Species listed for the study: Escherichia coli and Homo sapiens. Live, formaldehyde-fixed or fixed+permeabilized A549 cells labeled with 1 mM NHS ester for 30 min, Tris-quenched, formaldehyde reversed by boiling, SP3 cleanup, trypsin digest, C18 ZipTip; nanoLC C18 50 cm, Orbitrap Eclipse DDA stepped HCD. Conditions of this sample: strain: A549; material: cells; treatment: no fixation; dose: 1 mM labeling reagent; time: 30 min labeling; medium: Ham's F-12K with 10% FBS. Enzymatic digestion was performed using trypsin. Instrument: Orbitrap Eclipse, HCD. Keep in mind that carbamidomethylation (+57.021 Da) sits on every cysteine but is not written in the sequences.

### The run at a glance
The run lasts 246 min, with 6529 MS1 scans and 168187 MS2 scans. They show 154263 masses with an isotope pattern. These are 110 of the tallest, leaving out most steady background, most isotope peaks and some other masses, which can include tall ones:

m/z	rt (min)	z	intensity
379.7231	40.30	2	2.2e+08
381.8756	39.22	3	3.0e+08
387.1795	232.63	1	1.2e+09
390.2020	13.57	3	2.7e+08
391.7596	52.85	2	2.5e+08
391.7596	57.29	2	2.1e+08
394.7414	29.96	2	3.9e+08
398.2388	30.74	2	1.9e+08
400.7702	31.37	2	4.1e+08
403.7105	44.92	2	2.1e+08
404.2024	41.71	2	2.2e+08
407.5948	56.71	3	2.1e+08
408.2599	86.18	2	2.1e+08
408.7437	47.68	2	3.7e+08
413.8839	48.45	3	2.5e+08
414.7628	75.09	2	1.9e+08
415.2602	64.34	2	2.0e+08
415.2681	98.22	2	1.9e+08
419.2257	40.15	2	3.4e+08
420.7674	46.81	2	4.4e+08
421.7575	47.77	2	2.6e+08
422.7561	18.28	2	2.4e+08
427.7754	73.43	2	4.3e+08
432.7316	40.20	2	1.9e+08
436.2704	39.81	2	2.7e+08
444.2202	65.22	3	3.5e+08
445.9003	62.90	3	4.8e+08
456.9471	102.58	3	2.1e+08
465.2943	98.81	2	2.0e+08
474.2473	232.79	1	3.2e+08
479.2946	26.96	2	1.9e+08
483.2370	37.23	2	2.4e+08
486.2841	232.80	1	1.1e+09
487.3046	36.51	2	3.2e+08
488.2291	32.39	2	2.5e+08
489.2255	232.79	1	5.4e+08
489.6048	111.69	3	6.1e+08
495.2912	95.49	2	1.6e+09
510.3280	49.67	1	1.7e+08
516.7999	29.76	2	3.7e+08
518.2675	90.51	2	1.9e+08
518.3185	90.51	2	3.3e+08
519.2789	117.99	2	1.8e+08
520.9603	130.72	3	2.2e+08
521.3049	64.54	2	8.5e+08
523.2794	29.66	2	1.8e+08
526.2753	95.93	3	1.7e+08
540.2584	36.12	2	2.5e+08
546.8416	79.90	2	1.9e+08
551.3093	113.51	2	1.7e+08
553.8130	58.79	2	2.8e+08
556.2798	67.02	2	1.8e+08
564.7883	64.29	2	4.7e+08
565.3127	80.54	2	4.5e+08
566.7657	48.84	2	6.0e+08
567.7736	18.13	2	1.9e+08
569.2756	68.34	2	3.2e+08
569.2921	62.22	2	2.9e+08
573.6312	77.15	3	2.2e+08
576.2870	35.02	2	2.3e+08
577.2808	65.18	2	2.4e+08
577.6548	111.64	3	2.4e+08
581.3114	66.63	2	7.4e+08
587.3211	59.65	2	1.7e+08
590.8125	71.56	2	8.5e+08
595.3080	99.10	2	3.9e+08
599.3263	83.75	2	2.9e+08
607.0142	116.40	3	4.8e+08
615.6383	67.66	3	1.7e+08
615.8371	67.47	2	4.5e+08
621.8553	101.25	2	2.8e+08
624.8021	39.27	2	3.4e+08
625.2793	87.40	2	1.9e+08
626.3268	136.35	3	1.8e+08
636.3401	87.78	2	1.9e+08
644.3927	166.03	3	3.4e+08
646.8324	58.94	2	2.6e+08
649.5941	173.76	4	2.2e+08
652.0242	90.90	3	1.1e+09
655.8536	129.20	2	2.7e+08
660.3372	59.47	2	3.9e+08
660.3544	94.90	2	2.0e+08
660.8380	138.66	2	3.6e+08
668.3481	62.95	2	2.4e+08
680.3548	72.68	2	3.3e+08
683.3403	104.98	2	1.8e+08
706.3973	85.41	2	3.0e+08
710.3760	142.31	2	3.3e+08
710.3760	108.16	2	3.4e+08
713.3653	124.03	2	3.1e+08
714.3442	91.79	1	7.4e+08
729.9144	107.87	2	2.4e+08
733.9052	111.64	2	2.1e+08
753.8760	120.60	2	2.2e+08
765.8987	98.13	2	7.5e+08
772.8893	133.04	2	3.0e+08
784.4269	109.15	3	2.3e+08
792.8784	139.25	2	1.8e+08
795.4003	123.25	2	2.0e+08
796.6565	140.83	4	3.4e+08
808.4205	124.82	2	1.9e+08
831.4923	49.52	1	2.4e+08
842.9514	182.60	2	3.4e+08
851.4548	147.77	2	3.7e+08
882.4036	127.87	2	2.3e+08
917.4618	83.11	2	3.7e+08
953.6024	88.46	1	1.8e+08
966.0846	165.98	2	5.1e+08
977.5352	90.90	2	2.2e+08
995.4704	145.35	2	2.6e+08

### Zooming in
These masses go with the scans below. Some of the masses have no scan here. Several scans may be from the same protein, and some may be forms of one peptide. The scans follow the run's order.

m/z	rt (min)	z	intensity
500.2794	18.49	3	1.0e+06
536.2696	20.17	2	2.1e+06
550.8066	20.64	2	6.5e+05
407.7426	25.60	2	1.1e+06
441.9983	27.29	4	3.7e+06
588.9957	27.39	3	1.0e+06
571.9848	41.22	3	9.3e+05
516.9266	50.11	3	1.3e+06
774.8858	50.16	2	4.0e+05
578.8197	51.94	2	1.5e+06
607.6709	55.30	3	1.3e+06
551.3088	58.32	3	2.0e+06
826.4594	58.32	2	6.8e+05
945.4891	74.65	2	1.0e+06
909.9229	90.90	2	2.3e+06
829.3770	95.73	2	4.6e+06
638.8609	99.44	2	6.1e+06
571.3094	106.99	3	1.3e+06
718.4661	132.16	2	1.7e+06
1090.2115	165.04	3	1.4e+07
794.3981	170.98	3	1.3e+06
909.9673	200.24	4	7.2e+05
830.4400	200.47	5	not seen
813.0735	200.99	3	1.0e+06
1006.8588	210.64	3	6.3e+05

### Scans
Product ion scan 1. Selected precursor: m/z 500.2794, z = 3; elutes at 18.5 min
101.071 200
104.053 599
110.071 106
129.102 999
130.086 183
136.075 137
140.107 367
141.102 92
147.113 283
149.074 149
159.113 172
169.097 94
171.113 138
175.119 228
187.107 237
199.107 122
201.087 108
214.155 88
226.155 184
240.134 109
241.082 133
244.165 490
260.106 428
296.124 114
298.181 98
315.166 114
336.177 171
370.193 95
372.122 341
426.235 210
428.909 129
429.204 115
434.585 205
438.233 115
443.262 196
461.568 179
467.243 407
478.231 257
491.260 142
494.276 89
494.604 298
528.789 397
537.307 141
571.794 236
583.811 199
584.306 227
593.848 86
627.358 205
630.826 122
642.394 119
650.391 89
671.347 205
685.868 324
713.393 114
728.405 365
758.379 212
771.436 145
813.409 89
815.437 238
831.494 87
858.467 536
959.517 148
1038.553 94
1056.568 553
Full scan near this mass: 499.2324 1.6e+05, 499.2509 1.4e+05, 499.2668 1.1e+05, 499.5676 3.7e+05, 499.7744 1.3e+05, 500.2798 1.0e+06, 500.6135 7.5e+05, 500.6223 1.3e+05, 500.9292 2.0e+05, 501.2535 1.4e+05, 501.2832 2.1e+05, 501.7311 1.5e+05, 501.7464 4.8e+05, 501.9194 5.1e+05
Ion assignments: imm Q 101.071, y1-H2O 129.102, y1-NH3 130.086, y1 147.113, b2-NH3 199.107, y2-H2O 226.155, y2 244.165, SVQ internal 315.166, b4-NH3 426.235, b4 443.262, prec-H2O+++ 494.276, prec-NH3+++ 494.604, y9++ 528.789, b10++ 571.794, y10-H2O++ 583.811, y10-NH3++ 584.306, y5 642.394, y12++ 685.868, y6 771.436, y7 858.467, y8 959.517, y9-H2O 1038.553, y9 1056.568
Peptide call: KSVQPTSEERIPK (firm)

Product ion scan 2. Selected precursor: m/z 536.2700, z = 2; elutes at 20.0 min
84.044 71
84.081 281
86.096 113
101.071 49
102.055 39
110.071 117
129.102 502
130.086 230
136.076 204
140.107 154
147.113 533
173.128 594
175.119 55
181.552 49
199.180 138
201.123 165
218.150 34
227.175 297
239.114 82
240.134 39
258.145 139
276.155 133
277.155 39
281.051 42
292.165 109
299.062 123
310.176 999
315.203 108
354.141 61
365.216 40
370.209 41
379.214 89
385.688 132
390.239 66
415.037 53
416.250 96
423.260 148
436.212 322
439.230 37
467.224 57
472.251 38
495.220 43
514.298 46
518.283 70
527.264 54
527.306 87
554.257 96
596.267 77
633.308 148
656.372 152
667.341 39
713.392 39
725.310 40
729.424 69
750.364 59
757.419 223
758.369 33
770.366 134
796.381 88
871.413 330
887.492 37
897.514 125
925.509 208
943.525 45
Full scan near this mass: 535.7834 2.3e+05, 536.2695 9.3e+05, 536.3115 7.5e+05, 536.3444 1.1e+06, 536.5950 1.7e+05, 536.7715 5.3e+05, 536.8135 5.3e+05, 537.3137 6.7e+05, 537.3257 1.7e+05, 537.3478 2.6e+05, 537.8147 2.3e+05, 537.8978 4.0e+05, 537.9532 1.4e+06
Ion assignments: imm E-H2O 84.044, imm K-NH3 84.081, imm L/I 86.096, imm E 102.055, imm H 110.071, y1-H2O 129.102, y1-NH3 130.086, y1 147.113, a2 173.128, b2 201.123, y2-H2O 258.145, y2 276.155, THD internal 354.141, y6++ 385.688, y7++ 436.212, b4 439.230, ITHD internal 467.224, HDIE internal 495.220, y4 518.283, prec-H2O++ 527.264, b5 554.257, y5 633.308, b6 667.341, y6 770.366, b7 796.381, y7 871.413
Peptide call: SITHDIEEK (firm)

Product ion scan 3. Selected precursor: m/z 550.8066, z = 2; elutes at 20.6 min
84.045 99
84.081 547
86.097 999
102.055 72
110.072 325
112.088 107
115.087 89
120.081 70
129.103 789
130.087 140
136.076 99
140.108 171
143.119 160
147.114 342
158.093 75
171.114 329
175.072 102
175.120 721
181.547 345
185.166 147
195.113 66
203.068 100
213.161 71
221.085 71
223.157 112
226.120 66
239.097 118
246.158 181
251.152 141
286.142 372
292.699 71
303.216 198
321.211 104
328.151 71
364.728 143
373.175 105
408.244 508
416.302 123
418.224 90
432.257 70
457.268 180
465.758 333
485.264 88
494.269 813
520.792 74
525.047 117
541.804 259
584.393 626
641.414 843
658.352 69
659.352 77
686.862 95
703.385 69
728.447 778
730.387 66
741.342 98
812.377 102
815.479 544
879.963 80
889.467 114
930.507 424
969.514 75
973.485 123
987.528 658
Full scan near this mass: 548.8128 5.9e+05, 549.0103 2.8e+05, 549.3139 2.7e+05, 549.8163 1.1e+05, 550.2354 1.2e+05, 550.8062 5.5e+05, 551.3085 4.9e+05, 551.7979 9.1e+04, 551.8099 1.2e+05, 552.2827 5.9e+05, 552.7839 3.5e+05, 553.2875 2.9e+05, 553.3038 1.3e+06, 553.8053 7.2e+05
Ion assignments: imm K-NH3 84.081, imm L/I 86.097, imm R-NH3 112.088, a2 143.119, y1-NH3 158.093, b2 171.114, SS internal 175.072, y1 175.120, DS internal 203.068, GPA internal 226.120, b3 286.142, y5++ 292.699, y2 303.216, y6++ 321.211, y7++ 364.728, b4 373.175, y8++ 408.244, y3 416.302, y9++ 465.758, y10-H2O++ 485.264, y10++ 494.269, prec-H2O++ 541.804, y5 584.393, y6 641.414, y7 728.447, y8 815.479, y9 930.507, y10-H2O 969.514, y10 987.528
Peptide call: LGDSSGPALKR (firm)

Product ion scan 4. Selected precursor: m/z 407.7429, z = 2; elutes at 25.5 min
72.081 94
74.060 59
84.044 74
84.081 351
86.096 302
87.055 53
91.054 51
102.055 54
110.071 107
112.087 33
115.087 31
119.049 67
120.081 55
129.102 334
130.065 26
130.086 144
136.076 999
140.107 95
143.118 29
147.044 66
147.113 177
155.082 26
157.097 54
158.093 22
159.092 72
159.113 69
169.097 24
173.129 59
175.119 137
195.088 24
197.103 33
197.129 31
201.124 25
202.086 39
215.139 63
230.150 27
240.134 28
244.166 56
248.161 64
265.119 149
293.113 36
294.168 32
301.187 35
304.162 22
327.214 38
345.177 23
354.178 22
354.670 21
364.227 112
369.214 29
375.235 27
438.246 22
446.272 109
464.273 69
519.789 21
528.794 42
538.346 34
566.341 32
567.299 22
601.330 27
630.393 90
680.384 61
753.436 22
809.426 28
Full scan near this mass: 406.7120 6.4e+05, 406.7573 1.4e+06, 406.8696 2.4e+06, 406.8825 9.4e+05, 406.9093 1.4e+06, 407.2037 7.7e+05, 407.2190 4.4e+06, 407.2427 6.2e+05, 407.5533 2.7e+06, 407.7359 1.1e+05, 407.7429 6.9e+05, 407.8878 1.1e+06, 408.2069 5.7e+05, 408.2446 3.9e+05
Ion assignments: imm L/I 86.096, imm R-NH3 112.087, a2 157.097, y1-NH3 158.093, y1 175.119, y6++ 364.227, b3 369.214, y3 375.235, y4 446.272, y5 630.393
Peptide call: SPK(prop)ASLR (fair)

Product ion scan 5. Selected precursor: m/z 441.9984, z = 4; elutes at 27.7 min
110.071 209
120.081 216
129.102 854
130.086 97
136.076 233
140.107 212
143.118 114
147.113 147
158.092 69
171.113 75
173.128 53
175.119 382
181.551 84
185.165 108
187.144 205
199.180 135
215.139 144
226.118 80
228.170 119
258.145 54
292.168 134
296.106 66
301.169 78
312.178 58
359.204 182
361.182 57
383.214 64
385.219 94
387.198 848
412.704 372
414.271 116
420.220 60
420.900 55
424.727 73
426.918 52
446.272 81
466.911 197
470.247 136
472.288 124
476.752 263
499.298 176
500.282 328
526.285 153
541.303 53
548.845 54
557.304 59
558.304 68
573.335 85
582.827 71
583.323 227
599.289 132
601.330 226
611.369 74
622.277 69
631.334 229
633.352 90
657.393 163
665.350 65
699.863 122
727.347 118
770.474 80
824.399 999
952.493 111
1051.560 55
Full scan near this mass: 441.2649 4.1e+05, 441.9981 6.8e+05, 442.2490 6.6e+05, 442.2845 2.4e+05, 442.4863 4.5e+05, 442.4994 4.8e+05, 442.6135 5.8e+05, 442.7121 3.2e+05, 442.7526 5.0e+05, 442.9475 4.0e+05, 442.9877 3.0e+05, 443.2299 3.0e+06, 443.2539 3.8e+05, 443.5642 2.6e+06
Ion assignments: imm H 110.071, y1-NH3 158.092, y1 175.119, IT-CO internal 187.144, IT internal 215.139, PQ internal 226.118, VK internal 228.170, b5++ 301.169, y2 312.178, a3 359.204, y3 383.214, b3 387.198, y7++ 412.704, y4 470.247, a4 472.288, y8++ 476.752, b4 500.282, y9++ 526.285, a5 573.335, y10++ 582.827, b5-H2O 583.323, y5 599.289, b5 601.330, y11++ 633.352, y6 727.347, y7 824.399, y8 952.493, y9 1051.560
Peptide call: RTEITIVKPQESAHR (firm)

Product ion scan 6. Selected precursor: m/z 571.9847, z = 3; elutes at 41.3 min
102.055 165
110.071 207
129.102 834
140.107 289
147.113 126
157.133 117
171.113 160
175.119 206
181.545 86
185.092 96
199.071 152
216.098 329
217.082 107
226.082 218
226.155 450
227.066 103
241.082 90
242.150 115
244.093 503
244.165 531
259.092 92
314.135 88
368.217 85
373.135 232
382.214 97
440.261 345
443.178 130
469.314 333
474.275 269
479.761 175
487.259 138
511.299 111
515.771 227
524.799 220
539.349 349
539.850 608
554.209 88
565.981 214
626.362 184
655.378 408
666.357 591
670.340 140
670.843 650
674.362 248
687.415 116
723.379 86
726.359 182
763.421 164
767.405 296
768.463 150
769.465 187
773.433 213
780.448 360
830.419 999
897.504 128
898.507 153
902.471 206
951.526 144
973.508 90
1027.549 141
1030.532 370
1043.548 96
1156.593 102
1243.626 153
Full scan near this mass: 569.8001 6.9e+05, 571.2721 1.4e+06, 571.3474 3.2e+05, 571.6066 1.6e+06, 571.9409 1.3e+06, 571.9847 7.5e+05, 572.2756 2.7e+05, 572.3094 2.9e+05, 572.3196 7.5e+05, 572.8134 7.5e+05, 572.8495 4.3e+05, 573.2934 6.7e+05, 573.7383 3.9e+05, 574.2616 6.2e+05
Ion assignments: imm E 102.055, imm H 110.071, y1 175.119, b7++ 382.214, y4 440.261, b8++ 474.275, b9++ 524.799, prec-H2O+++ 565.981, b6 626.362, y6 666.357, b7 763.421, y7 767.405, y8 951.526
Peptide call: RAEVLGHK(prop)TPEPAPR (tentative)

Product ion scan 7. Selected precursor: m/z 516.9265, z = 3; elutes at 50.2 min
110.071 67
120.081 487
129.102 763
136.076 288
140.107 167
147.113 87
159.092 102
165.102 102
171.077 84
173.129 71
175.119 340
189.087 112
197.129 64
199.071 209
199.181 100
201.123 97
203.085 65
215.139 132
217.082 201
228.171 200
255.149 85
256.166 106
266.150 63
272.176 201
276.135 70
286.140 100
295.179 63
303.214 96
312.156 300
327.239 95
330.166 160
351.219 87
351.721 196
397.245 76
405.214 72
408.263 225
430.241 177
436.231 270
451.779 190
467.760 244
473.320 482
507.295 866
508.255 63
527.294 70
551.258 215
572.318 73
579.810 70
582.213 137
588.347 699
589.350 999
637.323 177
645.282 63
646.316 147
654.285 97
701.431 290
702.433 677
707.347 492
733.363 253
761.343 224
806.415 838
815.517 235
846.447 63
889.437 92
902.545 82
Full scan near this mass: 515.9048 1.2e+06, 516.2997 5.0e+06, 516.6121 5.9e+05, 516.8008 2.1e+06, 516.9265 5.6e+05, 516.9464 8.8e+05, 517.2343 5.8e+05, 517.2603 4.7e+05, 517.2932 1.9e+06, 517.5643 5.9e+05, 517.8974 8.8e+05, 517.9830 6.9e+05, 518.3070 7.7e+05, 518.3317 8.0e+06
Ion assignments: imm F 120.081, y1 175.119, b2 276.135, y4 430.241, y11++ 579.810, y12++ 637.323, y6 646.316, y7 761.343, y8 889.437
Peptide call: FQDLGVKN(deam)SEPSAR (good)

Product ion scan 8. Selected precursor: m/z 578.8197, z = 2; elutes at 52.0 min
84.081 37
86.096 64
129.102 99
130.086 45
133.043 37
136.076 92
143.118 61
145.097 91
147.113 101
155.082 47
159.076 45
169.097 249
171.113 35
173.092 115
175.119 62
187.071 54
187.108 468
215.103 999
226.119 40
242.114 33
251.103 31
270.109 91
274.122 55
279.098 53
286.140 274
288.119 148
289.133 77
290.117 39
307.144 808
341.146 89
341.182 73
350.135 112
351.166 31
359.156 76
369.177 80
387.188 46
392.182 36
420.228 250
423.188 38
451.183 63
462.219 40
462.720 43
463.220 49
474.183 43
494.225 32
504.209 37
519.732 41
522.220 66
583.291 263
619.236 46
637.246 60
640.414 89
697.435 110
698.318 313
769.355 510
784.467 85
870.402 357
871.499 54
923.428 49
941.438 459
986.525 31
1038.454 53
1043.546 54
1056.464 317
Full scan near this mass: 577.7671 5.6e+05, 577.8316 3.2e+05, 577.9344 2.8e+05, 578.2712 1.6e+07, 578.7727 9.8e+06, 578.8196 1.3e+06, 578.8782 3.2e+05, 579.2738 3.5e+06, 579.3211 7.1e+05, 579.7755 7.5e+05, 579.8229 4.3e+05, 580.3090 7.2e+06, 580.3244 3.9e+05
Ion assignments: imm L/I 86.096, a2 143.118, b2 171.113, y1 175.119, b3 286.140, y5 640.414, y6 697.435, y7 784.467, y8 871.499, y9 986.525, y10 1043.546
Peptide call: LGDSSGPALK(prop)R (tentative)

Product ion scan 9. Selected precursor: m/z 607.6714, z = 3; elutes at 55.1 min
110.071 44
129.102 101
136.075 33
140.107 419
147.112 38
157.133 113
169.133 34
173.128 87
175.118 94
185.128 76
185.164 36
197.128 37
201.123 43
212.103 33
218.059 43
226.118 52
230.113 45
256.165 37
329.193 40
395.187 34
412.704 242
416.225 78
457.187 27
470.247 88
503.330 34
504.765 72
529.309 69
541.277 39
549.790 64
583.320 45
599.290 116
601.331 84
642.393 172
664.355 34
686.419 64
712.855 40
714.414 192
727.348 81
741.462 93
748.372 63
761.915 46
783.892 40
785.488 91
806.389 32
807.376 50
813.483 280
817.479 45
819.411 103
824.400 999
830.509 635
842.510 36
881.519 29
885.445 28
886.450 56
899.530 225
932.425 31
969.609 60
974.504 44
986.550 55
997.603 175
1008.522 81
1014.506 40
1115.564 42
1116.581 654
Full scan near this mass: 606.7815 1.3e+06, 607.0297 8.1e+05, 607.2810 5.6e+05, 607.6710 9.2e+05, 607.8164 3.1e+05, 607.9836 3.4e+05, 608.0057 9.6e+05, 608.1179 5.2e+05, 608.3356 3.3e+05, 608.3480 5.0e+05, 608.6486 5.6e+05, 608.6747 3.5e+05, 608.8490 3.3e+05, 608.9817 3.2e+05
Relative to scan 5, this peptide measures about 56.03 Da heavier. The peaks in common include that scan's b5, y1, y4, y5, y6, y7 and y7++. Moved by the same mass, divided by the ion's charge: that scan's y8 to 1008.522, y8++ to 504.765.
Ion assignments: imm H 110.071, y1 175.118, y7++ 412.704, y4 470.247, y8++ 504.765, b5-H2O 583.320, y5 599.290, b5 601.331, a6 686.419, b6 714.414, y6 727.348, a7 785.488, y7-H2O 806.389, y7-NH3 807.376, b7 813.483, y7 824.400, a8 969.609, b8 997.603, y8 1008.522
Peptide call: RTEITIVK(prop)PQESAHR (good)

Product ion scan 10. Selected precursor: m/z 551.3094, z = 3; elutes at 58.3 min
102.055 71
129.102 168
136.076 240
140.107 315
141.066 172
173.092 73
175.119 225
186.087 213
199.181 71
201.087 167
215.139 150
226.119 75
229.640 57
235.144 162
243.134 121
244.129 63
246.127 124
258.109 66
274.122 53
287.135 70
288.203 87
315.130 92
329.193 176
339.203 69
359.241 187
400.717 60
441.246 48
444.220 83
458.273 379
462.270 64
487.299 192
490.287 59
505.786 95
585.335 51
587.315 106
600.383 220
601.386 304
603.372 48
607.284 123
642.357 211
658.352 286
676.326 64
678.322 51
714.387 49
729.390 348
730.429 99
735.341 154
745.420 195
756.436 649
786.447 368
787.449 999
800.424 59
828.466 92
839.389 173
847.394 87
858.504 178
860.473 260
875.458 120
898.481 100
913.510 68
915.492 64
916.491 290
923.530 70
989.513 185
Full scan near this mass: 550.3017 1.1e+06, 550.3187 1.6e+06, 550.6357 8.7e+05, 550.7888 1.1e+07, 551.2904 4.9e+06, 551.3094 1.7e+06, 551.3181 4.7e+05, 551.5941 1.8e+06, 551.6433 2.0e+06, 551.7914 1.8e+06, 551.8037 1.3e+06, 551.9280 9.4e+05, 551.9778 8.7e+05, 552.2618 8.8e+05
Ion assignments: imm E 102.055, y1 175.119, y4++ 229.640, y4-NH3 441.246, y4 458.273, b8++ 462.270, y9++ 505.786, b5 585.335, y5 587.315, b6 642.357, y6 658.352, y7 729.390, y8 913.510, b8 923.530
Peptide call: RVELSGPK(prop)AAEPVSR (good)

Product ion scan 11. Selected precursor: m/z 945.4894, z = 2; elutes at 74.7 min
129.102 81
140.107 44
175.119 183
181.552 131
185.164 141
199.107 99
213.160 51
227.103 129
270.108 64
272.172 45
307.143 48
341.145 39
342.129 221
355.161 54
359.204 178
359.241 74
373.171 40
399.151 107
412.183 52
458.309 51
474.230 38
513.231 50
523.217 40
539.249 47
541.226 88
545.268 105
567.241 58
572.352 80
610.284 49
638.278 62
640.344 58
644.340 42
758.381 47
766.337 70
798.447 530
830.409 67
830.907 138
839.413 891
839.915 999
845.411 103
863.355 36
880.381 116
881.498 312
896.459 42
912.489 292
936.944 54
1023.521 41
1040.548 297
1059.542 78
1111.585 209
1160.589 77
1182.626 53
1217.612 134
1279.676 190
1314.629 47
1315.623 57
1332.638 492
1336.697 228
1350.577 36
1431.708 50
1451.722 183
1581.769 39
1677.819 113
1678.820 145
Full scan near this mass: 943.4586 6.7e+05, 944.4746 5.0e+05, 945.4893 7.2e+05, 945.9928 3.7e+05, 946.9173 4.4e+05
Ion assignments: y1 175.119, a2 185.164, PE-CO internal 199.107, b2 213.160, PE internal 227.103, DGP internal 270.108, NPE internal 341.145, PED internal 342.129, y2 359.241, PEDG internal 399.151, y3 458.309, PEDGPA internal 567.241, y4 572.352, y11++ 640.344, y6 798.447, y15-H2O++ 830.409, y15-NH3++ 830.907, y15++ 839.413, y15++ iso1 839.915, y7 912.489, y8-NH3 1023.521, y8 1040.548, y9 1111.585, y10 1182.626, y11 1279.676, y12 1336.697, y13 1451.722, y15 1677.819, y15 iso1 1678.820
Peptide call: VIPEDGPAAQNPENVK(prop)R (good)

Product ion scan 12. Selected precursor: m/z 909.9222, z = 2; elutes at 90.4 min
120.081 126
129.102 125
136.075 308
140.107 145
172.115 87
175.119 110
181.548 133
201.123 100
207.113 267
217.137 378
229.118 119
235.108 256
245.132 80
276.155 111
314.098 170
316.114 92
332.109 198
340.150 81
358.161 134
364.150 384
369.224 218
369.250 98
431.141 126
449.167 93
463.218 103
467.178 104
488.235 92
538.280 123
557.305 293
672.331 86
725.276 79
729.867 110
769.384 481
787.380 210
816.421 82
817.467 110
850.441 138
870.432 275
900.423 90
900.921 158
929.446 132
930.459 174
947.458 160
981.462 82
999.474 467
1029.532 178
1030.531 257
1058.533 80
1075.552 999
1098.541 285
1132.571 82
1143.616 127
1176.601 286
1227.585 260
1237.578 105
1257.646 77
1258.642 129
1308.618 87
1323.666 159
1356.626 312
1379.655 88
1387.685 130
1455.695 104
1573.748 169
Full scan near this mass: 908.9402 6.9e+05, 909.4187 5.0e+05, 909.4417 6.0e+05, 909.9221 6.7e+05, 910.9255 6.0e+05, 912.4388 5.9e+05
Ion assignments: imm F 120.081, y1 175.119, a2 207.113, b2 235.108, EVE-H2O internal 340.150, EVE internal 358.161, b3 364.150, y3 369.224, b4 463.218, y5 557.305, y6 672.331, y7 769.384, y8 870.432, prec-H2O++ 900.921, y9-H2O 981.462, y9 999.474, y10 1098.541, y11 1227.585, y12 1356.626, y13 1455.695
Peptide call: SFEVEEVETPN(deam)STPPR (firm)

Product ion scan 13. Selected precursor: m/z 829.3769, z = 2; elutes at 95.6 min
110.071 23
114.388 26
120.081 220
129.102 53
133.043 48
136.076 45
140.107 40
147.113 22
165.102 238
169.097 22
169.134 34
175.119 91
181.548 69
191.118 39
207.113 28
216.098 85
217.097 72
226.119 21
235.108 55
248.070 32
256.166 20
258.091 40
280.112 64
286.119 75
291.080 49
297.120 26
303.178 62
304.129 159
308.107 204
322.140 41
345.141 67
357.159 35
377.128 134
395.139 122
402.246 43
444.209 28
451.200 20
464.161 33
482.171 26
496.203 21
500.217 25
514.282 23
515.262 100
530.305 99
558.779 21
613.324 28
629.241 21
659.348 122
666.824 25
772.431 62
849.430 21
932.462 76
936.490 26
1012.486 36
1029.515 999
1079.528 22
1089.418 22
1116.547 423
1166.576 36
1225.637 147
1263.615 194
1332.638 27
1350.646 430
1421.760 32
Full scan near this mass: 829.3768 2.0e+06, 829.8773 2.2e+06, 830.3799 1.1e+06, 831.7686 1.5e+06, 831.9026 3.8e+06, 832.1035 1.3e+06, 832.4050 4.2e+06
Ion assignments: imm F 120.081, imm C(cam) 133.043, y1 175.119, SF-CO internal 207.113, SF-H2O internal 217.097, SF internal 235.108, CS internal 248.070, PC internal 258.091, a2 280.112, y2 303.178, SFS-H2O internal 304.129, b2 308.107, SFS internal 322.140, b3-H2O 377.128, b3 395.139, y3 402.246, CSFS internal 482.171, PCIE internal 500.217, y8++ 515.262, y4 530.305, y9++ 558.779, b5 629.241, y5 659.348, y11-H2O++ 666.824, y6 772.431, y7 932.462, y8-NH3 1012.486, y8 1029.515, y9 1116.547, y10 1263.615, y11-H2O 1332.638, y11 1350.646
Peptide call: FCSFSPCIEQVQR (firm)

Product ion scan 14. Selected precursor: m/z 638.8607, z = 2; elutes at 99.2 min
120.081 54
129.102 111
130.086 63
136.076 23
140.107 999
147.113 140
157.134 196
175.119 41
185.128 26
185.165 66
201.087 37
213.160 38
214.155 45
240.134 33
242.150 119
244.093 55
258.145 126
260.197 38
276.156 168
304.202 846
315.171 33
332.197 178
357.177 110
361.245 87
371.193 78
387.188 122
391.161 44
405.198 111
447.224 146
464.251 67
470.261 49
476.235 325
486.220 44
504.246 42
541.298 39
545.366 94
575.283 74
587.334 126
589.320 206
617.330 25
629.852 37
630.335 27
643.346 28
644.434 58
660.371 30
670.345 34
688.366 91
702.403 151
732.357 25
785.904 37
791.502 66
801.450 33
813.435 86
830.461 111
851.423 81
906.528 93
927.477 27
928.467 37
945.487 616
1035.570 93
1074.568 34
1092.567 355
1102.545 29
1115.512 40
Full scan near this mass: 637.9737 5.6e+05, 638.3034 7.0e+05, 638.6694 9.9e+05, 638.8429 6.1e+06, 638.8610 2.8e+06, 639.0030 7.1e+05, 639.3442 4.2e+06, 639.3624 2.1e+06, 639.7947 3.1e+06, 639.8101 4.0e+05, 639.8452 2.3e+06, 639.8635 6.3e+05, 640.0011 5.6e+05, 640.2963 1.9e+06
Ion assignments: imm F 120.081, y1-H2O 129.102, y1-NH3 130.086, y1 147.113, b2 244.093, y2 260.197, b3 357.177, b4 470.261, y5 545.366, b5 617.330, prec-H2O++ 629.852, b6 732.357
Peptide call: QDLLFDVSVLK (good)

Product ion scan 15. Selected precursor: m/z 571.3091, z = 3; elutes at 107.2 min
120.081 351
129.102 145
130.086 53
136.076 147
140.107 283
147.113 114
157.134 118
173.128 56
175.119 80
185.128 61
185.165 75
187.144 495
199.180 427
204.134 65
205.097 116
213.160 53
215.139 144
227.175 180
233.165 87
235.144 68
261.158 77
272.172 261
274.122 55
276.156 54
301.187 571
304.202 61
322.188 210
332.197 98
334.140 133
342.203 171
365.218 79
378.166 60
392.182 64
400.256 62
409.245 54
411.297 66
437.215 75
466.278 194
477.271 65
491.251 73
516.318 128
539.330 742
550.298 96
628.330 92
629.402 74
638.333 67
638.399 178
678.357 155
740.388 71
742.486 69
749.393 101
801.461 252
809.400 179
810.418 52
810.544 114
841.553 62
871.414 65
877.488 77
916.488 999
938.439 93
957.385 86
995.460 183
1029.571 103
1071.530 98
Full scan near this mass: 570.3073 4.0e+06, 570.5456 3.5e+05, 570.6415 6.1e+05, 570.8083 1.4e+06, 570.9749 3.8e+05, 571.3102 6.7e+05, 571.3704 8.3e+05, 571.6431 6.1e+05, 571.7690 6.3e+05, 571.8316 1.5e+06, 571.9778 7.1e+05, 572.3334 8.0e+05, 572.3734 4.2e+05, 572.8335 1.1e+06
Ion assignments: y1-H2O 129.102, y1-NH3 130.086, y1 147.113, a2 187.144, b2 215.139, y2 276.156, y10++ 628.330, y12-H2O++ 740.388, y12++ 749.393, y7 871.414, y9 1071.530
Peptide call: TIEIK(prop)SITHDIEEK (tentative)

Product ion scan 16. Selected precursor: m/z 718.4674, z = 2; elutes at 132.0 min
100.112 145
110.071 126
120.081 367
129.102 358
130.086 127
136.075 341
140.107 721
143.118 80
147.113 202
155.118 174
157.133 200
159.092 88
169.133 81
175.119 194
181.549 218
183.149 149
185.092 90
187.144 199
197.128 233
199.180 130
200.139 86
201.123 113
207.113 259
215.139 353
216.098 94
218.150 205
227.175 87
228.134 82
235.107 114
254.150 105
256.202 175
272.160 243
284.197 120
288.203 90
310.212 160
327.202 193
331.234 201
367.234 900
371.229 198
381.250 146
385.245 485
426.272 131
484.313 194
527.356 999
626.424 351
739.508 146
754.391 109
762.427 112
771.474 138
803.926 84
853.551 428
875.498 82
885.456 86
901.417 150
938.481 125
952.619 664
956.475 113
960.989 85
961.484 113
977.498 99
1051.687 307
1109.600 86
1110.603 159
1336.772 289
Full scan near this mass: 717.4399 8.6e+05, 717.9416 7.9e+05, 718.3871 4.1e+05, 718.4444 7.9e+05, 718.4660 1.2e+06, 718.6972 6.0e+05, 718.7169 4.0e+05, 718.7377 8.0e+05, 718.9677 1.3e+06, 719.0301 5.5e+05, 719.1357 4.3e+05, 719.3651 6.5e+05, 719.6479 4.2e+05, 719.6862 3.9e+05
Ion assignments: y1-H2O 129.102, y1-NH3 130.086, y1 147.113, y2-H2O 200.139, b2 201.123, y2 218.150, VIA internal 284.197, IVP internal 310.212, VNI internal 327.202, y3 331.234, b3-H2O 367.234, SK(prop)V internal 371.229, PVIA internal 381.250, b3 385.245, VVNI internal 426.272, b4 484.313, y5 527.356, y6 626.424, y7 739.508, y8 853.551, y9 952.619, y10 1051.687
Peptide call: LSK(prop)VVNIVPVIAK (good)

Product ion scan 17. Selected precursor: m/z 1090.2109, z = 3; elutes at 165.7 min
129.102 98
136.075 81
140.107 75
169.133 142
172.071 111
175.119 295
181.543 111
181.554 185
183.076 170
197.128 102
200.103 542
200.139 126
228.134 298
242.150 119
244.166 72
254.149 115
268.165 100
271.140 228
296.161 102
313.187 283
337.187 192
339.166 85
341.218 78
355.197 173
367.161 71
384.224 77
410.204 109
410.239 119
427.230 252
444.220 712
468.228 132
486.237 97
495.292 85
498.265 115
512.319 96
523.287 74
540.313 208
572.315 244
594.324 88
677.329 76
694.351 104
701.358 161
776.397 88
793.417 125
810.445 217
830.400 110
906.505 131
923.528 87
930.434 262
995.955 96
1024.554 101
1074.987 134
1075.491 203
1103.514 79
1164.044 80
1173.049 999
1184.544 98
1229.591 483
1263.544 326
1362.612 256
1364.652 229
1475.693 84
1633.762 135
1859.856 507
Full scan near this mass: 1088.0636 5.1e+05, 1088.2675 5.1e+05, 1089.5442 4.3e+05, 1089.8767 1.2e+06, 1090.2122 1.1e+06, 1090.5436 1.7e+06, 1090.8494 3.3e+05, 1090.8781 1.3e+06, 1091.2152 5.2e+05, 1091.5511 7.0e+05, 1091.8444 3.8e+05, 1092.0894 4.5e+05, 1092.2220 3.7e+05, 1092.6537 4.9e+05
Ion assignments: no ion series assigned
Peptide call: unassigned

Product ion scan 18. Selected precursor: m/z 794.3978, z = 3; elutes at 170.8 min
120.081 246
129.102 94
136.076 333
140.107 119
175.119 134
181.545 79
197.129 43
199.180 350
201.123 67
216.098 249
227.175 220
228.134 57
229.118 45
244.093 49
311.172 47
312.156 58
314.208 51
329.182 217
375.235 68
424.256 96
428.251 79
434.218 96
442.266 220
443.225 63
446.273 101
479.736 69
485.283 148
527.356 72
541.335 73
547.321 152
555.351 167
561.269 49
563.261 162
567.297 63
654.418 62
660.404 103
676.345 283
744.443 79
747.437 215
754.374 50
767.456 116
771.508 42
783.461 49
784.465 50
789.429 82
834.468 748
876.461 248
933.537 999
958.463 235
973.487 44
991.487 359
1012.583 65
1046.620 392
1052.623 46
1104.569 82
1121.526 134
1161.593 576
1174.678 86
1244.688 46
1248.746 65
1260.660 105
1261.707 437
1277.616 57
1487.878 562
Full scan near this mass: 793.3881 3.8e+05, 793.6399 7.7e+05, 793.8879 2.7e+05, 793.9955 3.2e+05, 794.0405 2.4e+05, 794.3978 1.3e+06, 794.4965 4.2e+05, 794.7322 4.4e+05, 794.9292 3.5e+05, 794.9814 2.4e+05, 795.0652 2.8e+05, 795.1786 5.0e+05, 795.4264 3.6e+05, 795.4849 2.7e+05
Ion assignments: imm F 120.081, imm Y 136.076, y1 175.119, a2 216.098, b2 244.093, b6-H2O++ 311.172, PVD internal 312.156, SIL internal 314.208, EKA internal 329.182, y3 434.218, b4 443.225, b9++ 479.736, b10++ 561.269, y4 563.261, y5 676.345, b7 754.374, y6 789.429, y7 876.461, b9 958.463, y8 991.487, y9 1104.569, b10 1121.526, y10 1161.593, y11 1260.660, b12 1277.616
Peptide call: NEKAPVDFGYVGIDSILEQMR (firm)

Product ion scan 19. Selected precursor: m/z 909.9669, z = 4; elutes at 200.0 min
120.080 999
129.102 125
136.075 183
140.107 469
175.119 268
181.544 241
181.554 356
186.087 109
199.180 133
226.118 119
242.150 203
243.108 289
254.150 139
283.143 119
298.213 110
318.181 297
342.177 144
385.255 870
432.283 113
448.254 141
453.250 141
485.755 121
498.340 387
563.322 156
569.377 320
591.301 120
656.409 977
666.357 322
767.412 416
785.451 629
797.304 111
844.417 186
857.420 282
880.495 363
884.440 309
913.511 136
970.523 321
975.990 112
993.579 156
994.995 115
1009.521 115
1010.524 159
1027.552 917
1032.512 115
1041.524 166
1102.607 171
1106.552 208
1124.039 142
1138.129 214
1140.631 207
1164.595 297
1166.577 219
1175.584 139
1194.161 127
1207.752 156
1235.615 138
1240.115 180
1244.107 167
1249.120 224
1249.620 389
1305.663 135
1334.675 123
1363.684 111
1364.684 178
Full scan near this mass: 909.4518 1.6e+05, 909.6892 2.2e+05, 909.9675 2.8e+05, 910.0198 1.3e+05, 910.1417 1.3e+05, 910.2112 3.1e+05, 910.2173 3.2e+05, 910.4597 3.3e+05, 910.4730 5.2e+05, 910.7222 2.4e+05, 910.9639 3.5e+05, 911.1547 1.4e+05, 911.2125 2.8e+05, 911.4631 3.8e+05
Ion assignments: imm F 120.080, imm Y 136.075, y1 175.119, GQ internal 186.087, GGQ internal 243.108, b3 318.181, y3 385.255, y8-H2O++ 448.254, y4 498.340, y5 569.377, y6 656.409, y7 785.451, y8 913.511, y9 970.523, y10-NH3 1010.524, y10 1027.552, y11 1140.631, b21-H2O++ 1166.577, b21++ 1175.584, b22-H2O++ 1240.115, b22++ 1249.120, b22++ iso1 1249.620, b23++ 1305.663
Peptide call: LGFYGLDESDLDKVFHLPTTTFIGGQESALPLR (good)

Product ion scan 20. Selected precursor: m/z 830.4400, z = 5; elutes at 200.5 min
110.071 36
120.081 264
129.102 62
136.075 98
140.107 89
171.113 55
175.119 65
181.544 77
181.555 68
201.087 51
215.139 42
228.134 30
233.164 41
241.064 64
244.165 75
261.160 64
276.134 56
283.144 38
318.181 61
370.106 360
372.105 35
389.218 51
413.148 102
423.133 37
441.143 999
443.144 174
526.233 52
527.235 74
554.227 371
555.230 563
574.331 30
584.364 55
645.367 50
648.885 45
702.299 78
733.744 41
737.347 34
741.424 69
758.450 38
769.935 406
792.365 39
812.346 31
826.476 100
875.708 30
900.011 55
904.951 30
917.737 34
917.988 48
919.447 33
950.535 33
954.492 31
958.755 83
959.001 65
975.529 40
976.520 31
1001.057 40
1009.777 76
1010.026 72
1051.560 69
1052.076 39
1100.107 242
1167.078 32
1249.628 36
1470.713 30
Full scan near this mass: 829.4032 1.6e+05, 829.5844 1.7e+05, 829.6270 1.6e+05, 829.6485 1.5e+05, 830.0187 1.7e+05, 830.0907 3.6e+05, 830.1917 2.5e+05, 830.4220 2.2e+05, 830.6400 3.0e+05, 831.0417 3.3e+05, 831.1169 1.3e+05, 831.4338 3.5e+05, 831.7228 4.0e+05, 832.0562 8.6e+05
Ion assignments: imm H 110.071, imm F 120.081, imm Y 136.075, b2 171.113, y1 175.119, IGG internal 228.134, b3 318.181, y10++ 584.364, y11++ 648.885, y20+++ 733.744, y13++ 741.424, y14++ 769.935, y15++ 826.476, y16++ 900.011, y17++ 950.535, y18++ 1001.057, y20++ 1100.107, b21-NH3++ 1167.078
Peptide call: LGFYGLDESDLDKVFHLPTTTFIGGQESALPLREIIR (good)

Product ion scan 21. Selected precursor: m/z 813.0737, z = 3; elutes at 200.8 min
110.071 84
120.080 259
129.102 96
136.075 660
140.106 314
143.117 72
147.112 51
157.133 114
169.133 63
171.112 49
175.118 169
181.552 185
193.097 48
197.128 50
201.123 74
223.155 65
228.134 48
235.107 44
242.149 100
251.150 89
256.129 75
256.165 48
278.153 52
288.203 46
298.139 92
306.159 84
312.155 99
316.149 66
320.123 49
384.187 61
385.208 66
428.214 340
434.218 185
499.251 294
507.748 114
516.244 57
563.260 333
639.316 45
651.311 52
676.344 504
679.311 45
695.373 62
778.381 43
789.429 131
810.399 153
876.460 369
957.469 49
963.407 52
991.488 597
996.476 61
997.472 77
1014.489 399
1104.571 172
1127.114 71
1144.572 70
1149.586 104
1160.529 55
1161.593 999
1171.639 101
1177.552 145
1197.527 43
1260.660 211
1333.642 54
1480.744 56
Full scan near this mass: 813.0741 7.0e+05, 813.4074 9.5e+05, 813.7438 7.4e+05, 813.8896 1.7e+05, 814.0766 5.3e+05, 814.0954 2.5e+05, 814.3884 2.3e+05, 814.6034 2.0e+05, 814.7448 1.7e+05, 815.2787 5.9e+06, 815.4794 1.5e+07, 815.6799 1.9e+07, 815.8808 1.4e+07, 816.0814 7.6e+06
Compared with scan 18, this peptide measures about 56.03 Da heavier. Recurring here: scan 18's y4, y5, y6, y7, y8, y9, y10 and y11. Moved by the same mass, divided by the ion's charge: that scan's b4 to 499.251, b7 to 810.399, b9 to 1014.489, b9++ to 507.748, b10 to 1177.552.
Ion assignments: imm F 120.080, imm Y 136.075, GI-CO internal 143.117, PV-CO internal 169.133, GI internal 171.112, y1 175.118, PV internal 197.128, SI internal 201.123, K(prop)A internal 256.165, IDS-H2O internal 298.139, y2 306.159, PVD internal 312.155, IDS internal 316.149, DFG internal 320.123, EK(prop)A internal 385.208, b3 428.214, y3 434.218, b4 499.251, b9++ 507.748, PVDFG internal 516.244, y4 563.260, y5 676.344, PVDFGY internal 679.311, b6 695.373, y6 789.429, b7 810.399, y7 876.460, b8 957.469, y8 991.488, b9-H2O 996.476, b9 1014.489, y9 1104.571, y10-NH3 1144.572, b10-NH3 1160.529, y10 1161.593, b10 1177.552, y11 1260.660, b12 1333.642, y13 1480.744
Peptide call: NEK(prop)APVDFGYVGIDSILEQMR (tentative)

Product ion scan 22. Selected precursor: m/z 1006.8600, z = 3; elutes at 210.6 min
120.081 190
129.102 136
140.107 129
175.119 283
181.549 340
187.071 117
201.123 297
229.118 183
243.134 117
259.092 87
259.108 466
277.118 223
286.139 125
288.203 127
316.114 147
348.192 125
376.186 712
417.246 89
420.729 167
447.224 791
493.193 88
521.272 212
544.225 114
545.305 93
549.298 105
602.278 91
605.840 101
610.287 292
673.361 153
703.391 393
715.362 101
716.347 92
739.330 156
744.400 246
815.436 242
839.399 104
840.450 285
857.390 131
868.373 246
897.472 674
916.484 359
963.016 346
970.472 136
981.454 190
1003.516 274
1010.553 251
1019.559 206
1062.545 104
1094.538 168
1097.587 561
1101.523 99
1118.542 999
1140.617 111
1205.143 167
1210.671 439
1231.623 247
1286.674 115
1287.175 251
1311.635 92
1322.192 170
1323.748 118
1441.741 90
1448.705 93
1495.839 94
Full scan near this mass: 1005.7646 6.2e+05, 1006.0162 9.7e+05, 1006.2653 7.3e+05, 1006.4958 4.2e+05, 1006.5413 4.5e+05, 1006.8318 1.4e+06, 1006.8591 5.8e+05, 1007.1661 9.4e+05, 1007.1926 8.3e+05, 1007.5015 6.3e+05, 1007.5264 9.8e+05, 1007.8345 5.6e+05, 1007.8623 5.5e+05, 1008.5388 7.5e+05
Ion assignments: imm F 120.081, y1 175.119, EG internal 187.071, LS internal 201.123, EL internal 243.134, EE internal 259.092, b2-H2O 259.108, b2 277.118, a3 348.192, b3 376.186, y8++ 420.729, b4 447.224, AYEE internal 493.193, y11++ 549.298, y12++ 605.840, b5 610.287, y7 703.391, b6 739.330, b15-H2O++ 839.399, y8 840.450, b7 868.373, y9 897.472, y19++ 963.016, b8 981.454, y10 1010.553, y20++ 1019.559, b9 1094.538, y11 1097.587, y22++ 1140.617, y23++ 1205.143, y12 1210.671, y24++ 1286.674, y24++ iso1 1287.175, y25++ 1322.192, y13 1323.748, y15 1495.839
Peptide call: (ac)-SFVAYEELIKEGDTAILSLGHGAMVAVR (firm)

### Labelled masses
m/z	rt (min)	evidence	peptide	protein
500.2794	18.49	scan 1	KSVQPTSEERIPK	SEPTIN9
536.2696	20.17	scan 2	SITHDIEEK	SEPTIN9
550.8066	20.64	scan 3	LGDSSGPALKR	SEPTIN9
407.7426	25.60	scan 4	SPK(prop)ASLR (uncertain)	SEPTIN9, if the peptide is right
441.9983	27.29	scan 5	RTEITIVKPQESAHR	SEPTIN9
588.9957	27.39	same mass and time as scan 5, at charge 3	RTEITIVKPQESAHR	SEPTIN9
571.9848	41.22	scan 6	RAEVLGHK(prop)TPEPAPR (only a guess)	SEPTIN9, if the peptide is right
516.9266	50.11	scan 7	FQDLGVKN(deam)SEPSAR	SEPTIN9
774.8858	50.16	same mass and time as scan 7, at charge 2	FQDLGVKN(deam)SEPSAR	SEPTIN9
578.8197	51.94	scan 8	LGDSSGPALK(prop)R (only a guess)	SEPTIN9, if the peptide is right
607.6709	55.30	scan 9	RTEITIVK(prop)PQESAHR	SEPTIN9
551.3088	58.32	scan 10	RVELSGPK(prop)AAEPVSR	SEPTIN9
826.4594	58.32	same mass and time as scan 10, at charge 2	RVELSGPK(prop)AAEPVSR	SEPTIN9
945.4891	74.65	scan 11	VIPEDGPAAQNPENVK(prop)R	OGDH
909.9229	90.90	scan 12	SFEVEEVETPN(deam)STPPR	SEPTIN9
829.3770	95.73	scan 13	FCSFSPCIEQVQR	TRMT61A
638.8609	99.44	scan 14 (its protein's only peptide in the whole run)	QDLLFDVSVLK	NIN (rests on one peptide)
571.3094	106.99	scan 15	TIEIK(prop)SITHDIEEK (only a guess)	SEPTIN9, if the peptide is right
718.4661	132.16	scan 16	LSK(prop)VVNIVPVIAK	SEPTIN9
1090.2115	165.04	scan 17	not assigned	-
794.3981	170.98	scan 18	NEKAPVDFGYVGIDSILEQMR	SEPTIN9
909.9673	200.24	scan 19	LGFYGLDESDLDKVFHLPTTTFIGGQESALPLR	OGDH
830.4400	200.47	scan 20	LGFYGLDESDLDKVFHLPTTTFIGGQESALPLREIIR	OGDH
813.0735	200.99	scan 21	NEK(prop)APVDFGYVGIDSILEQMR (uncertain)	SEPTIN9, if the peptide is right
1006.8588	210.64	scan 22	(ac)-SFVAYEELIKEGDTAILSLGHGAMVAVR	TRMT61A

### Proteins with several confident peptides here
- Scans 1, 2, 3, 5, 7, 9, 10, 12, 16 and 18: 9 peptides of Septin-9 (SEPTIN9, Q9UHD8). These scans cover residues 19-45, 63-76, 92-106, 149-163, 269-289, 326-338, 344-352 and 433-445 of its 586 residues. Scans 4, 6, 8, 15 and 21 may belong here too.
- Scans 11, 19 and 20: 3 peptides of 2-oxoglutarate dehydrogenase complex component E1 (OGDH, Q02218). These scans cover residues 172-208 and 884-900 of its 1023 residues.
- Scans 13 and 22: 2 peptides of tRNA (adenine(58)-N(1))-methyltransferase catalytic subunit TRMT61A (TRMT61A, Q96FX7). These scans cover residues 2-29 and 203-215 of its 289 residues.